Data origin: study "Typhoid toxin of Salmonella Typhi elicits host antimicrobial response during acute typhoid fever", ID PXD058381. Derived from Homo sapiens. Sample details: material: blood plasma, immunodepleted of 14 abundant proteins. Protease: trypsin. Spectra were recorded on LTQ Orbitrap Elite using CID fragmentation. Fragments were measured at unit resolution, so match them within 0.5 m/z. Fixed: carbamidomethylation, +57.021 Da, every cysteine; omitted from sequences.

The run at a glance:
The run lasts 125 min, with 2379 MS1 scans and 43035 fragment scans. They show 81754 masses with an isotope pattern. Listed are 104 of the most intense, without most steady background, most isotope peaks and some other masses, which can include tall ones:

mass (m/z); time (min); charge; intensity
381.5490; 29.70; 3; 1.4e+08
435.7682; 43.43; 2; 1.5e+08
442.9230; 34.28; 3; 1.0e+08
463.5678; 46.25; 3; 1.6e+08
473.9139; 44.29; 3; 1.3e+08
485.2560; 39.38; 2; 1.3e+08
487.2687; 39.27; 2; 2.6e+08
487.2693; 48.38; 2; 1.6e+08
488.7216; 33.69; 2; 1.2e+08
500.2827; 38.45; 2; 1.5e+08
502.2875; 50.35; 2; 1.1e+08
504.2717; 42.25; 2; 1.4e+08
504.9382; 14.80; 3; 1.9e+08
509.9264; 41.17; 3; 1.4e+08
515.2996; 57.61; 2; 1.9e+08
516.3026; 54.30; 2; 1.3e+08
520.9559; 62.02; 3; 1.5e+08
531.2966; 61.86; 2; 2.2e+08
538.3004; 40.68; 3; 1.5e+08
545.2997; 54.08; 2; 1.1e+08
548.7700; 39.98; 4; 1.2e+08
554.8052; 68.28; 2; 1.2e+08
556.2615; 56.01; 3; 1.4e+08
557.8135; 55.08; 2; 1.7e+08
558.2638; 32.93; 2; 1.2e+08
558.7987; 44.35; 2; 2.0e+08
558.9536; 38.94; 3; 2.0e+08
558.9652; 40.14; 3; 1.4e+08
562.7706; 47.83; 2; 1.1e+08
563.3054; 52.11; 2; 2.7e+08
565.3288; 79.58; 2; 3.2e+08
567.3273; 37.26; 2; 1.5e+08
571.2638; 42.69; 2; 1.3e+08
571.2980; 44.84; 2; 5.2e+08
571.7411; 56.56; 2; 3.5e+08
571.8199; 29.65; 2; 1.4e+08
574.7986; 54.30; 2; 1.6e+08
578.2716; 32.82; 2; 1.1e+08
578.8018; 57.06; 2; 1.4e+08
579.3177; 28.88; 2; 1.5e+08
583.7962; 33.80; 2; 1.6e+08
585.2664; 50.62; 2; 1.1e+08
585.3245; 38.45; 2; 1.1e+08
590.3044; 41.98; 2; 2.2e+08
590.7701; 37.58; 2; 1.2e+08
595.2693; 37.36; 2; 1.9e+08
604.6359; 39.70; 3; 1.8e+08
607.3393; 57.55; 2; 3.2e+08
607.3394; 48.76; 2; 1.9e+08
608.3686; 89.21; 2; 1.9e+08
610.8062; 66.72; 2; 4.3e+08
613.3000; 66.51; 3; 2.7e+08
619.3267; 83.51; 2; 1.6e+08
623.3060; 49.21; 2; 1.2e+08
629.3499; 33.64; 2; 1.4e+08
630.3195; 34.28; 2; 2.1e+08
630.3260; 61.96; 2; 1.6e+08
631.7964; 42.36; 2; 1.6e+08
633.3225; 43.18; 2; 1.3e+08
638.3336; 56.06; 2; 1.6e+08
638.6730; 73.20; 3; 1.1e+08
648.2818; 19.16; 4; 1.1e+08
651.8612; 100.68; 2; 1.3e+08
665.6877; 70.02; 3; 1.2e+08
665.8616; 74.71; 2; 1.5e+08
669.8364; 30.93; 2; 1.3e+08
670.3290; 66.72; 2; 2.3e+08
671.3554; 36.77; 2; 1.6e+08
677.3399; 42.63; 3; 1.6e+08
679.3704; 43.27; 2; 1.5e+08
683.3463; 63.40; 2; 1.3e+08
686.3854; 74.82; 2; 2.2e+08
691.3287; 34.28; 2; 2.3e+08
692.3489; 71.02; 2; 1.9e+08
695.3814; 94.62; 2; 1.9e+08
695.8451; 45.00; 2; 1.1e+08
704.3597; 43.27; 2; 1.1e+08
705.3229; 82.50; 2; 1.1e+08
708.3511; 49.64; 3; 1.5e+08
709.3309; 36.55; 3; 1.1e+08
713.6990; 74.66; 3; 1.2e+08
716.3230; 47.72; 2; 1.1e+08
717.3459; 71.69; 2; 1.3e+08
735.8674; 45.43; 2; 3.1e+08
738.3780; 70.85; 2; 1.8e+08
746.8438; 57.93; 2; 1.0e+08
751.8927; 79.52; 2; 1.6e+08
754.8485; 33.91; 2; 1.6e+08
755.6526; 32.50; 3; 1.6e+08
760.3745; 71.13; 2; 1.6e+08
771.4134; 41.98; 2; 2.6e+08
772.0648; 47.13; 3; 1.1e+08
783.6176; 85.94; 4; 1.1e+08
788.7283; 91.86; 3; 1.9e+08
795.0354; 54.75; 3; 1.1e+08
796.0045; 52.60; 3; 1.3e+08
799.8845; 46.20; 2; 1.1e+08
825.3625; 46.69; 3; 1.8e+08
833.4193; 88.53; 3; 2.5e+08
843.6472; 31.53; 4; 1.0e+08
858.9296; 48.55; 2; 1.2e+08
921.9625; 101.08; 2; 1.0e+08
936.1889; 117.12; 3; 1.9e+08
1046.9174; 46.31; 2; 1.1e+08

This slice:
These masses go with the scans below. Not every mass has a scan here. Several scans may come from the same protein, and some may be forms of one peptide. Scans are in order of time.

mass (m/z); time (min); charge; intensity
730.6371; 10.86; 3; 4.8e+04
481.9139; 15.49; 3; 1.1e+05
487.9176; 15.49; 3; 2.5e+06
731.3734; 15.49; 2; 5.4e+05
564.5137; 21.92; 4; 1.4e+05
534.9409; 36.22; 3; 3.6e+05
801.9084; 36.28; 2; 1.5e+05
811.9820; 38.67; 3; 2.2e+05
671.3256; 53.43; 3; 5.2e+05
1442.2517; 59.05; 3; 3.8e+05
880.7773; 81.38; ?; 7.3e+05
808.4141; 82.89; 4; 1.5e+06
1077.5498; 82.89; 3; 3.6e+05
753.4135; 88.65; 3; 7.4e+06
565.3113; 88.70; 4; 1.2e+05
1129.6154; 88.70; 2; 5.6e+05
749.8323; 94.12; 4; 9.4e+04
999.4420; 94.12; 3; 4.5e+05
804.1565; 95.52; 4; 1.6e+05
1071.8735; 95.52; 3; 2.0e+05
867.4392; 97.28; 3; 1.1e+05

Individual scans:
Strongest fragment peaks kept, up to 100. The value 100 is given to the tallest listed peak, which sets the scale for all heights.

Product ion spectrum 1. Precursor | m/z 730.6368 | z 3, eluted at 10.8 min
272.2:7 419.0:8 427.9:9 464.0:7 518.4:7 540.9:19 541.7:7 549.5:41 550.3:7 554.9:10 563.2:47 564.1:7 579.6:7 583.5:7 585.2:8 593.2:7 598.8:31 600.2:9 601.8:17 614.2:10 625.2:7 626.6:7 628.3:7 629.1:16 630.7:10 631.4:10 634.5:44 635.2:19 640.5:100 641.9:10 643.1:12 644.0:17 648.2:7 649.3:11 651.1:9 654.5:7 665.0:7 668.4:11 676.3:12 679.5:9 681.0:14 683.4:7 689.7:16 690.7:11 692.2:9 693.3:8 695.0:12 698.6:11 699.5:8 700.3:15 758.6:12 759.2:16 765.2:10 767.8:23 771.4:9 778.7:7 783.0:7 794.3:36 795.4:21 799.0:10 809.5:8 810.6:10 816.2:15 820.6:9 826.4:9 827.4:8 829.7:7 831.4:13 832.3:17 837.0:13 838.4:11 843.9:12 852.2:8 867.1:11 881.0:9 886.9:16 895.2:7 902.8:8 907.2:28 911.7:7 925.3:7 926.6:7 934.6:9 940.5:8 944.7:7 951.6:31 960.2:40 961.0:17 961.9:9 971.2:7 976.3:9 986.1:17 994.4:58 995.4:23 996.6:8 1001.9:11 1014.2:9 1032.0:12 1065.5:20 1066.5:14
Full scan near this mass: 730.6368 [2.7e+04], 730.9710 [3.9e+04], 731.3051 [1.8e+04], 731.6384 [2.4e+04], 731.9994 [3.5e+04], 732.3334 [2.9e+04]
Interpretation: CQ[Ammonia-loss]PCKCNGHASLCNTNTGK
Probability: 80%
Other candidates: CQPCKCN[Ammonia-loss]GHASLCNTNTGK - 10%
Positional isomers that this scan does not fully resolve.
Peaks accounted for, taking the likeliest candidate:
272.2: b2
563.2: b9++
598.8: b10++
601.8: y11++
640.5: y17+++
767.8: y14++
778.7: b13++
794.3: y7
795.4: y7 isotope
831.4: y15++
960.2: y17++
994.4: y9
995.4: y9 isotope
1065.5: y10
1066.5: y10 isotope

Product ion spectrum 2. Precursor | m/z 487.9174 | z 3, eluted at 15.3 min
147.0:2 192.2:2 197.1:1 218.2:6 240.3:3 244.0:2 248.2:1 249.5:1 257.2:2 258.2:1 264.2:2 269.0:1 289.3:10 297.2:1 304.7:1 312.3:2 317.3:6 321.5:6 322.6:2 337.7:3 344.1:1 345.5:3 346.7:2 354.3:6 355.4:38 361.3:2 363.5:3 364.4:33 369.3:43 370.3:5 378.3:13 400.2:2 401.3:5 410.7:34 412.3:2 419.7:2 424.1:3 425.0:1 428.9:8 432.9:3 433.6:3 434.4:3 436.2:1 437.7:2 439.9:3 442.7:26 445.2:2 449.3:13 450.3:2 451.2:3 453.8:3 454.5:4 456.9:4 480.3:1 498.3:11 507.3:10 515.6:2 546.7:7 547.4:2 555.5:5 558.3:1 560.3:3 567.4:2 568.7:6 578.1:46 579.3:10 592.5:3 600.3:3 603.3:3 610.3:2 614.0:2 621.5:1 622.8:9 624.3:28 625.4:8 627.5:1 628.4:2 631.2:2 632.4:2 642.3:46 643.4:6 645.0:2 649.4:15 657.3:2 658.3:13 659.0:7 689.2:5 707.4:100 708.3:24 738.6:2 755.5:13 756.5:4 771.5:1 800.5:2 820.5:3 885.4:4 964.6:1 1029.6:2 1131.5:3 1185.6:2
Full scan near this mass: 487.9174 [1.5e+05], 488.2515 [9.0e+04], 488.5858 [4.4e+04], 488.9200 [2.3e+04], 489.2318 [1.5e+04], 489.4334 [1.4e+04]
Interpretation: KQLGAGSIEECAAK
Probability: 99%
Peaks accounted for:
147.0: y1
218.2: y2
257.2: b2
289.3: y3
369.3: b8-H2O++
378.3: b8++
410.7: y7++
442.7: b9++
449.3: y4
450.3: y4 isotope
454.5: y8++
498.3: b5
507.3: b10++
546.7: y11++
555.5: b6
560.3: y5-H2O
578.1: y5
579.3: y5 isotope
603.3: y12++
622.8: b12++
624.3: b7-H2O
642.3: b7
643.4: b7 isotope
649.4: b13-H2O++
658.3: b13++ or y13-H2O++
707.4: y6
708.3: y6 isotope
755.5: b8
756.5: b8 isotope
820.5: y7

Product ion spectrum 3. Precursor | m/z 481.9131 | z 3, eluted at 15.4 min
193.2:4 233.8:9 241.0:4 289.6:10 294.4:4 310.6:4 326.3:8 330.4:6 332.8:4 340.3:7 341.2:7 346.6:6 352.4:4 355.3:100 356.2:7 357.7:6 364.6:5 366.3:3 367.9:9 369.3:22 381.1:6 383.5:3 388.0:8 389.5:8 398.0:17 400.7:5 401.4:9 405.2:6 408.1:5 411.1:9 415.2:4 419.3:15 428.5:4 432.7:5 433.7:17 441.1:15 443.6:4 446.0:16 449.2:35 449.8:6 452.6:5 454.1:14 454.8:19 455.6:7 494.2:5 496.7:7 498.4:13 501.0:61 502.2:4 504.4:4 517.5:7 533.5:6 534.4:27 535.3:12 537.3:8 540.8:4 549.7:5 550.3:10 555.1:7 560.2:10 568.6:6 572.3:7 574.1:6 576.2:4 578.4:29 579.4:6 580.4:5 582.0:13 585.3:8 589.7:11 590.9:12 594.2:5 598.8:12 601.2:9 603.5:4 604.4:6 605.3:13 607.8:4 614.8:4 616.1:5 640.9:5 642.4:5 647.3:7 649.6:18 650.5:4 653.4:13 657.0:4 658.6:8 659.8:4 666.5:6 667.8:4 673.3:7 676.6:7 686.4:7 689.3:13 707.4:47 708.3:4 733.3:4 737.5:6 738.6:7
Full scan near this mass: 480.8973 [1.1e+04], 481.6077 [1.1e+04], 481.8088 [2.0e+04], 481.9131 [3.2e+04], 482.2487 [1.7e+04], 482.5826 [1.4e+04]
Relative to scan 2, this peptide measures about 18.01 Da lighter. The peaks in common include scan 2's y4, y5, y6 and y7++. Shifted by that mass, divided by the ion's charge: that scan's b8 to 737.5, b8++ to 369.3, b9++ to 433.7.
Interpretation: KQLGAGS[Dehydrated]IEECAAK
Probability: 55%
Other candidates: KQLGAGSIE[Dehydrated]ECAAK - 5%
Positional isomers that this scan does not fully resolve.
Peaks accounted for, taking the likeliest candidate:
369.3: b8++
411.1: y7++
433.7: b9++
449.2: y4
498.4: b5 or b10++
578.4: y5
579.4: y5 isotope
649.6: b13++ or y13-H2O++
658.6: y13++
707.4: y6
708.3: y6 isotope
737.5: b8

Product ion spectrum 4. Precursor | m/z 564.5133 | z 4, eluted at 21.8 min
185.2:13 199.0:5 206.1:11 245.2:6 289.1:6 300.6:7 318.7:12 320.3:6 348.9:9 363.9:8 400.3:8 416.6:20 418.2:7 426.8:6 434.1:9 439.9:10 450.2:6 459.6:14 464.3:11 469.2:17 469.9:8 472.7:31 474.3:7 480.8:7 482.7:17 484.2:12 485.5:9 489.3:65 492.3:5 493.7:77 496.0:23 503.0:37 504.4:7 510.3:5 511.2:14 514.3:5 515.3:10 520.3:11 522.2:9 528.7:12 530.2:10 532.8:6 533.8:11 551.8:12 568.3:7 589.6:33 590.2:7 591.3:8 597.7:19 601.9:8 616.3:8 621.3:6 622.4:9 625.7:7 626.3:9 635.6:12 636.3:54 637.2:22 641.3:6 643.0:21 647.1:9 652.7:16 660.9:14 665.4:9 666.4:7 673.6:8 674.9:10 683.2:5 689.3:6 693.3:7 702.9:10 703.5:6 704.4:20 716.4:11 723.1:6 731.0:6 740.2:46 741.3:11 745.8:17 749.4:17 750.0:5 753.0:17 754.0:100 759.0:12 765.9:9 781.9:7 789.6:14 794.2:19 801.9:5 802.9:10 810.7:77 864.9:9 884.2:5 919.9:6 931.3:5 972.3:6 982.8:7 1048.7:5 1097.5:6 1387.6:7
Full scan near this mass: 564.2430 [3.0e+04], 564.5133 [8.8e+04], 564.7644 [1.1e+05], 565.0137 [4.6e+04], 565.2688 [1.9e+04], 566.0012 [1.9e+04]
Interpretation: AFQYHSKEQQCVIM[Oxidation]AENR
Probability: 99%
Peaks accounted for:
245.2: y4++
289.1: y2
318.7: y5++
400.3: y3-H2O
418.2: y3
489.3: y4
492.3: b4-H2O
503.0: b12+++
510.3: b4
589.6: b14+++
636.3: y5
637.2: y5 isotope
704.4: b11++
716.4: b6-H2O
749.4: y6
754.0: b12++
810.7: b13++
884.2: b14++

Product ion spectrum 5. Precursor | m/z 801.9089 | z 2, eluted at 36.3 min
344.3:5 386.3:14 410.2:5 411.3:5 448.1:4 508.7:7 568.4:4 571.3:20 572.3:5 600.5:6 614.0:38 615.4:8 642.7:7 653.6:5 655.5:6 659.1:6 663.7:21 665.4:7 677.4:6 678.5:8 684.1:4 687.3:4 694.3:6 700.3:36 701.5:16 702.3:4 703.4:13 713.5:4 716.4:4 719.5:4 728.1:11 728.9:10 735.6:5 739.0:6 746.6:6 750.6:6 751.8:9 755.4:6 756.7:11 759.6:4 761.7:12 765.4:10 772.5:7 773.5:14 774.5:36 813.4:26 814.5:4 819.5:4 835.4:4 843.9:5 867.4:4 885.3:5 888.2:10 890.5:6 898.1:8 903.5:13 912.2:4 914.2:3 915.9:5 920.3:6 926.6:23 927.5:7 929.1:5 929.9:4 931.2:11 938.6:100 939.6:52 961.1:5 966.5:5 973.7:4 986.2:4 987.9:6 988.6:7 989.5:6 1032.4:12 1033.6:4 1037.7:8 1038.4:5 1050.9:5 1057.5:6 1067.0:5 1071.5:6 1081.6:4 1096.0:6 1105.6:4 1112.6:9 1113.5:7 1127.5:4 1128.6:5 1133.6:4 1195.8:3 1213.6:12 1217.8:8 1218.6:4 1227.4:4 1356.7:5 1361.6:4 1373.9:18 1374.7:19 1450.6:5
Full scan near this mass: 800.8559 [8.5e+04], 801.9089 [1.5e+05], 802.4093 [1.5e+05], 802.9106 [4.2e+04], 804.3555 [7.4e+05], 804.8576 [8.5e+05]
Interpretation: TKCTWLIEGQPNR
Probability: 99%
Peaks accounted for:
386.3: y3
571.3: y5
572.3: y5 isotope
677.4: b5
700.3: y6
701.5: y6 isotope
772.5: b6-H2O
813.4: y7
814.5: y7 isotope
903.5: b7
926.6: y8
927.5: y8 isotope
1032.4: b8
1033.6: b8 isotope
1071.5: b9-H2O
1112.6: y9
1113.5: y9 isotope
1213.6: y10
1356.7: y11-NH3
1373.9: y11
1374.7: y11 isotope

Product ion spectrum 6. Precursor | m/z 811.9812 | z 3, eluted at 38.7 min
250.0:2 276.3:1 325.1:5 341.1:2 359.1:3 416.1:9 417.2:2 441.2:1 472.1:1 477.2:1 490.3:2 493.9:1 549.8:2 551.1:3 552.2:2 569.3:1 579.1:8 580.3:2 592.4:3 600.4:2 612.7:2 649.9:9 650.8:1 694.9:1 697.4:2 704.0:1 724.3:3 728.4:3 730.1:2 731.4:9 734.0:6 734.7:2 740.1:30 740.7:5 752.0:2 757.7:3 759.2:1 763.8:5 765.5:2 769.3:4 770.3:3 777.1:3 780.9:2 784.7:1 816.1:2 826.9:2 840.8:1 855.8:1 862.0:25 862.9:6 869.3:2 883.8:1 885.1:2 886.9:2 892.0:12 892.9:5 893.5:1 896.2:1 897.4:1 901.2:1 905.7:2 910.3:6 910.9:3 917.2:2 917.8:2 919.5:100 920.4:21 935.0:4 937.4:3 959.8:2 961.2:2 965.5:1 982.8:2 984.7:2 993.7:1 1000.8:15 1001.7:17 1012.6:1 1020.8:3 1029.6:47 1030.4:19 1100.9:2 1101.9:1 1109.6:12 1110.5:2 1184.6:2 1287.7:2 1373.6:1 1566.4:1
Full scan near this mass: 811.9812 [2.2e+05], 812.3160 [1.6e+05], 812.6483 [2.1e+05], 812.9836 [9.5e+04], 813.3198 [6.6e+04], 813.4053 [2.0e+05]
Interpretation: ESCGYDTCYDWEKCSASTSK
Probability: 99%
Peaks accounted for:
359.1: b3-H2O
416.1: b4-H2O
417.2: b4-H2O isotope
579.1: b5-H2O
592.4: y10++
649.9: y11++
731.4: y12++
740.1: y7 or y18+++
862.0: y14++
910.3: y15-H2O++
919.5: y15++
1000.8: y16++
1029.6: y17++
1109.6: y18++

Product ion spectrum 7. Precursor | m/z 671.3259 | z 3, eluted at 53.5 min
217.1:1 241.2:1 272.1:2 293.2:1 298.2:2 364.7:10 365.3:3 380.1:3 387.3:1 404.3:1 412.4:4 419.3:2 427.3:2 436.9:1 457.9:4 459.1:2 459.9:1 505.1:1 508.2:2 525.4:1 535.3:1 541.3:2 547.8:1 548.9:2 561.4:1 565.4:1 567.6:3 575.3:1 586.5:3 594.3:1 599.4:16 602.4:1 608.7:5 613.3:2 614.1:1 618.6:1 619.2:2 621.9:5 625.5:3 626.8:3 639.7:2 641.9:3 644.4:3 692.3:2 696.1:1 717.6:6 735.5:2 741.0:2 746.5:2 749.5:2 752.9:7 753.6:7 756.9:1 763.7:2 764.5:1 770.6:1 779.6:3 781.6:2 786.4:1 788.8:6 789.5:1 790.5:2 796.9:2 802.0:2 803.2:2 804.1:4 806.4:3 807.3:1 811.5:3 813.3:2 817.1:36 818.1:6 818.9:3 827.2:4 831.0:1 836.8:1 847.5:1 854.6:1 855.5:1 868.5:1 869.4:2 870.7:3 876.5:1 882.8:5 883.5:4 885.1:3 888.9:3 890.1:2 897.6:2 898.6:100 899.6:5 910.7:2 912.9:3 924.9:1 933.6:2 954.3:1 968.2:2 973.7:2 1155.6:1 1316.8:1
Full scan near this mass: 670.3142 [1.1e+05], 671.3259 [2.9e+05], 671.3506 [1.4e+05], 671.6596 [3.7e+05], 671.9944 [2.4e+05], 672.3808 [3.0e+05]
Interpretation: SEYGAALAWEKGSSGLEEK
Probability: 99%
Peaks accounted for:
380.1: b3
599.4: y17+++
625.5: y11++
644.4: y6-H2O
692.3: b7
717.6: y13++
749.5: y7
752.9: y14++
806.4: y8
807.3: y8 isotope
817.1: y16++
898.6: y17++

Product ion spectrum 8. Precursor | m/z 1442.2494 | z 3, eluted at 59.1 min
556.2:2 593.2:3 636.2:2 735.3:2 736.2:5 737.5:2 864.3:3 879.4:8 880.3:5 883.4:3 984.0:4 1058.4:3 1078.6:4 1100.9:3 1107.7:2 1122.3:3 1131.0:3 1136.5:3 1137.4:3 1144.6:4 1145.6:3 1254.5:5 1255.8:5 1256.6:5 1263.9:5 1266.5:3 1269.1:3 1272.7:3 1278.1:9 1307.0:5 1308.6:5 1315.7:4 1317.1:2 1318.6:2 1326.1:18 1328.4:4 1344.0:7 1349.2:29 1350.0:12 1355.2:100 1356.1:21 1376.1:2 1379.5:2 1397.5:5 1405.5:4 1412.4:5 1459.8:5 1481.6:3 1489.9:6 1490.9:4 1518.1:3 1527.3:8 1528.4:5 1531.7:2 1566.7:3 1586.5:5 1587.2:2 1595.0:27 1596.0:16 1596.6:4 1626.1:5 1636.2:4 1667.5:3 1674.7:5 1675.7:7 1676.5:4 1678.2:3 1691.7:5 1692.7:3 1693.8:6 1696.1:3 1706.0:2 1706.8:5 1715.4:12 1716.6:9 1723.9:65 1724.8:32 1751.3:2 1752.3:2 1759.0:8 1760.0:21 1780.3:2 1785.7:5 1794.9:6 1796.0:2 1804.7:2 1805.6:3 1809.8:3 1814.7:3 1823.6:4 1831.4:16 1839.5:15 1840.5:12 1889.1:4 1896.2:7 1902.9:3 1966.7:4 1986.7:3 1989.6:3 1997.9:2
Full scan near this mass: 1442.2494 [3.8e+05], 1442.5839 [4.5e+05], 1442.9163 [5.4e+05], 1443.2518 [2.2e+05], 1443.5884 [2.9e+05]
Interpretation: FDPCQCAPCPNN[Deamidated]GRPTLSGTECLCVCQSGTYGENCEK
Probability: 35%
Peaks accounted for:
736.2: y6
879.4: b7
880.3: b7 isotope
1136.5: b9
1254.5: y11-H2O
1355.2: y35+++
1489.9: y26++
1527.3: b26++
1531.7: y13
1595.0: y28++
1675.7: b14
1691.7: y14
1692.7: y14 isotope
1723.9: y30++
1804.7: y15
1805.6: y15 isotope
1839.5: y32++
1986.7: b17

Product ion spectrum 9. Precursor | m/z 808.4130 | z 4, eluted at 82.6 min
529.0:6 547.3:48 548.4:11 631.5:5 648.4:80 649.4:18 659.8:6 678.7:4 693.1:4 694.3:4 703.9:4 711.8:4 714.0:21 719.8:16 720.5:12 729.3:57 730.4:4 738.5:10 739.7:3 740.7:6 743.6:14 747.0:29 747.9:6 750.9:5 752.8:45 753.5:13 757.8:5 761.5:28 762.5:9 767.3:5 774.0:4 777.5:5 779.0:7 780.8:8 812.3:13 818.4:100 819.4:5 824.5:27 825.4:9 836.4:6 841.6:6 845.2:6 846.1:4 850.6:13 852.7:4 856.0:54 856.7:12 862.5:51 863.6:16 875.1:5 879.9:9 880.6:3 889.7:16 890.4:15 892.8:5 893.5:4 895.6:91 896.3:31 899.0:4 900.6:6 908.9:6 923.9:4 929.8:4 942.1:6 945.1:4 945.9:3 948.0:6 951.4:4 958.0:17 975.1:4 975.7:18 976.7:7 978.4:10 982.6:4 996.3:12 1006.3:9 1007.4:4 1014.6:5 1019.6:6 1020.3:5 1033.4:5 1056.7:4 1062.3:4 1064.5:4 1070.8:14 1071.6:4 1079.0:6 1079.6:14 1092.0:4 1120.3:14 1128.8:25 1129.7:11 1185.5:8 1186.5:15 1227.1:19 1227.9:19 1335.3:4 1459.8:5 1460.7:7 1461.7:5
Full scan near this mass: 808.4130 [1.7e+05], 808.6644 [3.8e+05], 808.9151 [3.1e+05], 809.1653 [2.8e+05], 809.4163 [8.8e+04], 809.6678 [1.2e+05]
Interpretation: QGDVECQRTECIKPVVQEVLTITPFQR
Probability: 99%
Peaks accounted for:
547.3: y4
548.4: y4 isotope
648.4: y5
649.4: y5 isotope
719.8: y18+++ or b18+++
752.8: b19+++
761.5: y6
762.5: y6 isotope
862.5: y7
863.6: y7 isotope
895.6: b23+++
975.7: y8
976.7: y8 isotope
1056.7: y9-H2O
1128.8: b19++
1185.5: b10-H2O or b20++
1186.5: b10-NH3
1227.1: b21-NH3++ or b21-H2O++

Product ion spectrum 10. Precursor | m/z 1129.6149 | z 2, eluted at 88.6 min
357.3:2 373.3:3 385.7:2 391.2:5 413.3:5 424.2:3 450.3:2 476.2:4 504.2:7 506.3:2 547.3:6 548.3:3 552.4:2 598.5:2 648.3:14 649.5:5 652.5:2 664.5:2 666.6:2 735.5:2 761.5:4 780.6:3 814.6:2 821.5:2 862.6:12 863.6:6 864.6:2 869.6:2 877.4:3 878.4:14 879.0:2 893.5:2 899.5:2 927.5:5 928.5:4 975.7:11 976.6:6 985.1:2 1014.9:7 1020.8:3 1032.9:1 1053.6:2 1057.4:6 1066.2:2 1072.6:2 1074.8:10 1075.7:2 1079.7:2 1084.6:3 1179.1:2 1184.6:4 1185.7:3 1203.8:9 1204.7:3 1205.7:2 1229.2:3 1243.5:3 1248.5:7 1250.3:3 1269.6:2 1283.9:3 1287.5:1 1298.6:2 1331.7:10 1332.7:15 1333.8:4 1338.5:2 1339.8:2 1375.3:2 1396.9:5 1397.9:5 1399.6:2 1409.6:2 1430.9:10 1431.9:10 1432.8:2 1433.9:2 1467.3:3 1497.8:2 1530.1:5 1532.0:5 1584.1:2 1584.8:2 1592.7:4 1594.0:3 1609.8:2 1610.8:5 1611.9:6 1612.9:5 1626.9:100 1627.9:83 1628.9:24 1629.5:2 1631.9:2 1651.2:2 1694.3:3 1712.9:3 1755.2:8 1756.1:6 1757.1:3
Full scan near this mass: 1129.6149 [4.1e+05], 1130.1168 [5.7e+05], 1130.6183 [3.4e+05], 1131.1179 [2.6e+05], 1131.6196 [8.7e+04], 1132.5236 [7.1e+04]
Relative to scan 9, the neutral mass is about 972.41 Da lighter. The peaks in common include scan 9's y4, y5, y6, y7 and y8.
Interpretation: TECIKPVVQEVLTITPFQR
Probability: 99%
Peaks accounted for:
373.3: b3-H2O
391.2: b3
450.3: y3
476.2: a4
504.2: b4
547.3: y4
648.3: y5
649.5: y5 isotope
761.5: y6
862.6: y7
863.6: y7 isotope
878.4: y15++
927.5: b8
928.5: b8 isotope
975.7: y8
976.6: y8 isotope
1074.8: y9
1075.7: y9 isotope
1184.6: b10
1203.8: y10
1204.7: y10 isotope
1283.9: b11
1331.7: y11
1396.9: b12
1397.9: b12 isotope
1430.9: y12
1431.9: y12 isotope
1497.8: b13
1530.1: y13
1610.8: b14
1611.9: b14 isotope
1626.9: y14
1627.9: y14 isotope
1755.2: y15
1756.1: y15 isotope

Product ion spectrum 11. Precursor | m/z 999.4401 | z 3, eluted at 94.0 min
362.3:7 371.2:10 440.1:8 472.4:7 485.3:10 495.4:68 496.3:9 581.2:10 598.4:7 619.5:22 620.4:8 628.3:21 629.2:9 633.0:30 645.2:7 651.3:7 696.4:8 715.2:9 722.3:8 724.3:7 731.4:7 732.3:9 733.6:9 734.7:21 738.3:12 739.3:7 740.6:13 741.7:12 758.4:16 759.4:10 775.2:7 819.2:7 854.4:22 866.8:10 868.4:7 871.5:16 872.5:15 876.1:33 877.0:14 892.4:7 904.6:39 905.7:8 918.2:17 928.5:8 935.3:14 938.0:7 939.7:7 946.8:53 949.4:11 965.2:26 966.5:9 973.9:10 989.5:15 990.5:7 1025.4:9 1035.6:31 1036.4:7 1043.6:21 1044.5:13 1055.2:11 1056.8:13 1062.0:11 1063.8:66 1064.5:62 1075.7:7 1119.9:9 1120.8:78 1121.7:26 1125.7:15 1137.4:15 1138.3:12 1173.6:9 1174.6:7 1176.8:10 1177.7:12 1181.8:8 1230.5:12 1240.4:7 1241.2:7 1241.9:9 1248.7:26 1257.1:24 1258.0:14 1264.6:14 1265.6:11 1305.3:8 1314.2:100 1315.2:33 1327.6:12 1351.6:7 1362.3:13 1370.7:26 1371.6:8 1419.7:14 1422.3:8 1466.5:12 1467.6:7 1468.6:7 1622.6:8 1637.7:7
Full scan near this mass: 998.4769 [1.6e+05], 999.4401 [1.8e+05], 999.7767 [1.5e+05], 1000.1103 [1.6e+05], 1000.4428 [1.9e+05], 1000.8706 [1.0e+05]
Interpretation: CPINCLLGDFGPWSDCDPCIEKQSK
Probability: 99%
Peaks accounted for:
362.3: y3
371.2: b3
472.4: y4-H2O
485.3: b4
495.4: y8++
619.5: y5
620.4: y5 isotope
628.3: b5-NH3
629.2: b5-NH3 isotope
633.0: y10++
645.2: b5
732.3: y6
758.4: b6
759.4: b6 isotope
854.4: b7-NH3
871.5: b7
892.4: y7
928.5: b8
938.0: b16-H2O++
946.8: b16++
989.5: y8
990.5: y8 isotope
1025.4: b9-H2O
1043.6: b9
1044.5: b9 isotope
1063.8: y18++
1173.6: b10-NH3
1174.6: b10-NH3 isotope
1176.8: y20++
1230.5: b11-NH3
1264.6: y10
1265.6: y10 isotope
1466.5: y12
1467.6: y12 isotope

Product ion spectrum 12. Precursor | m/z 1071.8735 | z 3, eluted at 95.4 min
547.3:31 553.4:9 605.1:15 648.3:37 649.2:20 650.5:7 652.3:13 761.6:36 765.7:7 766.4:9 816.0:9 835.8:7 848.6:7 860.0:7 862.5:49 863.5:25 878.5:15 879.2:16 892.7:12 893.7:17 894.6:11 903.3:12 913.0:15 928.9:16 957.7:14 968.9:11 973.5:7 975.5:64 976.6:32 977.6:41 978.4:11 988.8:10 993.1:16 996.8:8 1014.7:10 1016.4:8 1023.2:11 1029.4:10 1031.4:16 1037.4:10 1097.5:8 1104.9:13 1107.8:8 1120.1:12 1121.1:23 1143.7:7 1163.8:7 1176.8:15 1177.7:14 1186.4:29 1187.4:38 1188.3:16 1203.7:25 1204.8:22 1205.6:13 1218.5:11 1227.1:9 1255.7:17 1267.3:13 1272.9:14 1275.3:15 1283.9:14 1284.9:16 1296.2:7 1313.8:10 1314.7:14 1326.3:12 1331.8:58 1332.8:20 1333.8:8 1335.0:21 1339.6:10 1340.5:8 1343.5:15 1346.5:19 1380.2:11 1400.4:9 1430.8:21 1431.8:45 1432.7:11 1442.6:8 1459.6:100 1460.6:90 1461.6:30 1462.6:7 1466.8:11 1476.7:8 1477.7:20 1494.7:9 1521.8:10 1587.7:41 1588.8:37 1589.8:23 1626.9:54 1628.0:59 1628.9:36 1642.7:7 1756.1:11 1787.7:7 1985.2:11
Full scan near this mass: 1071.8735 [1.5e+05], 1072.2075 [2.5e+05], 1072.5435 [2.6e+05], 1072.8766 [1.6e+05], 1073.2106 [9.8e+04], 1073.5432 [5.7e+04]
Relative to scan 9, this peptide measures about 17.02 Da lighter. The peaks in common include that scan's y4, y5, y6, y7 and y8. Shifted by that mass, divided by the ion's charge: scan 9's b19++ to 1120.1.
Interpretation: [Gln->pyro-Glu]-QGDVECQRTECIKPVVQEVLTITPFQR
Probability: 99%
Peaks accounted for:
547.3: y4
648.3: y5
649.2: y5 isotope
761.6: y6
765.7: y13++
862.5: y7
863.5: y7 isotope
878.5: y15++
892.7: b15++
975.5: y8
976.6: y8 isotope
977.6: y24+++
996.8: b17-H2O++
1014.7: y17++
1029.4: a9
1120.1: b19++
1176.8: b20++
1186.4: b10
1203.7: y10
1204.8: y10 isotope
1227.1: b21++
1283.9: b22++
1314.7: y11-NH3
1331.8: y11
1332.8: y11 isotope
1346.5: b11
1430.8: y12
1442.6: b12-NH3
1459.6: b12
1460.6: b12 isotope
1587.7: b13
1588.8: b13 isotope
1626.9: y14
1628.0: y14 isotope

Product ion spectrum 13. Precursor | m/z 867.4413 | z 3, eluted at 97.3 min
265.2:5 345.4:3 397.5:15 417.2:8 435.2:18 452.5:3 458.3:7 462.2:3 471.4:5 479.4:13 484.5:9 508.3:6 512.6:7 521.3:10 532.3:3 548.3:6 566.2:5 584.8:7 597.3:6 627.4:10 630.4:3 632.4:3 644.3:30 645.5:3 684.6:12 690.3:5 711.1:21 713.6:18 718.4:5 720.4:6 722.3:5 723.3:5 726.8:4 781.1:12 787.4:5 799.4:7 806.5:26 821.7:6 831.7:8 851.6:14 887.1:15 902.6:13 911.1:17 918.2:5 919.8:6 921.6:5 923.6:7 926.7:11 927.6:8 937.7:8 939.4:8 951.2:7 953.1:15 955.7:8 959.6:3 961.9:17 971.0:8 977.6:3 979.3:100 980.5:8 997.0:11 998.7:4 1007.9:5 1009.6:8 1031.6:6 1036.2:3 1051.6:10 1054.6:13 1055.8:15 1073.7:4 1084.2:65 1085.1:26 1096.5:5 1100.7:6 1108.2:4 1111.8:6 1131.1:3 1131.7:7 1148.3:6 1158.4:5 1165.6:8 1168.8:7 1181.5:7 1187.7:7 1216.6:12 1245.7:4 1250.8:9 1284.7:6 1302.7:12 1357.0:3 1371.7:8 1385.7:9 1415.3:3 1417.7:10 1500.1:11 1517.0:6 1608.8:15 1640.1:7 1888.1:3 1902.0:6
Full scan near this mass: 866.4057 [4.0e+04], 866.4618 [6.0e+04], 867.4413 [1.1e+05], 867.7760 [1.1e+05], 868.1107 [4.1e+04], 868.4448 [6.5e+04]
Interpretation: [Formyl]-KYNPIPSVQLMGNGFHFLAGEPR
Probability: 45%
Other candidates: K[Formyl]YNPIPSVQLMGNGFHFLAGEPR - 15%
Positional isomers that this scan does not fully resolve.
Peaks accounted for, taking the likeliest candidate:
417.2: b3-NH3
458.3: y4
566.2: y10++
627.4: b5-NH3
644.3: b5
645.5: b5 isotope
713.6: a6
887.1: y16++
926.7: y8
979.3: y18++
1055.8: b9
1073.7: y9
1084.2: y20++
1100.7: b20++
1168.8: b10
1357.0: b12

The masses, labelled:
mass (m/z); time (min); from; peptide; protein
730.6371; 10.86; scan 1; CQ[Ammonia-loss]PCKCNGHASLCNTNTGK (site uncertain); ATRN
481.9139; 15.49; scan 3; KQLGAGS[Dehydrated]IEECAAK (uncertain); PLG, if the peptide is right
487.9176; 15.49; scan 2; KQLGAGSIEECAAK; PLG
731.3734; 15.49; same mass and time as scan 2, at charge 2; KQLGAGSIEECAAK; PLG
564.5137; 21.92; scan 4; AFQYHSKEQQCVIM[Oxidation]AENR; PLG (or a close relative)
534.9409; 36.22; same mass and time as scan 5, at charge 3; TKCTWLIEGQPNR; ATRN
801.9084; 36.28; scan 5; TKCTWLIEGQPNR; ATRN
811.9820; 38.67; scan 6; ESCGYDTCYDWEKCSASTSK; C6
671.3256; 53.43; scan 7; SEYGAALAWEKGSSGLEEK; C6
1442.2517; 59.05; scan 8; FDPCQCAPCPNN[Deamidated]GRPTLSGTECLCVCQSGTYGENCEK (only a guess); C6, if the peptide is right
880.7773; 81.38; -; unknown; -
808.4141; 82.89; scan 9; QGDVECQRTECIKPVVQEVLTITPFQR; C6
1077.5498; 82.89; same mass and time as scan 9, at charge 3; QGDVECQRTECIKPVVQEVLTITPFQR; C6
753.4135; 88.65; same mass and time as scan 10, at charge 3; TECIKPVVQEVLTITPFQR; C6
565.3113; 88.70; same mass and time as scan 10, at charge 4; TECIKPVVQEVLTITPFQR; C6
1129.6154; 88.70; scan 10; TECIKPVVQEVLTITPFQR; C6
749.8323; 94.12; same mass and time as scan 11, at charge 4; CPINCLLGDFGPWSDCDPCIEKQSK; C6
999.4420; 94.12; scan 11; CPINCLLGDFGPWSDCDPCIEKQSK; C6
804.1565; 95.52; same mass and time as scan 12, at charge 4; [Gln->pyro-Glu]-QGDVECQRTECIKPVVQEVLTITPFQR; C6
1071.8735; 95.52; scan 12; [Gln->pyro-Glu]-QGDVECQRTECIKPVVQEVLTITPFQR; C6
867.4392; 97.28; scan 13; [Formyl]-KYNPIPSVQLMGNGFHFLAGEPR (only a guess); C6, if the peptide is right

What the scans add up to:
- Scans 1 and 5: 2 peptides of Attractin (ATRN, O75882). These scans cover residues 156-168 and 1106-1124 of its 1429 residues.
- Scans 2 and 4: 2 peptides of Plasminogen (PLG, P00747). These scans cover residues 39-52 and 63-80 of its 810 residues. 1 of the peptides could also come from a close relative. Scan 3 may belong here too.
- Scans 6, 7, 9, 10, 11 and 12: 5 peptides of Complement component C6 (C6, P13671). These scans cover residues 78-102, 449-467, 694-720 and 860-879 of its 934 residues. Scans 8 and 13 may belong here too.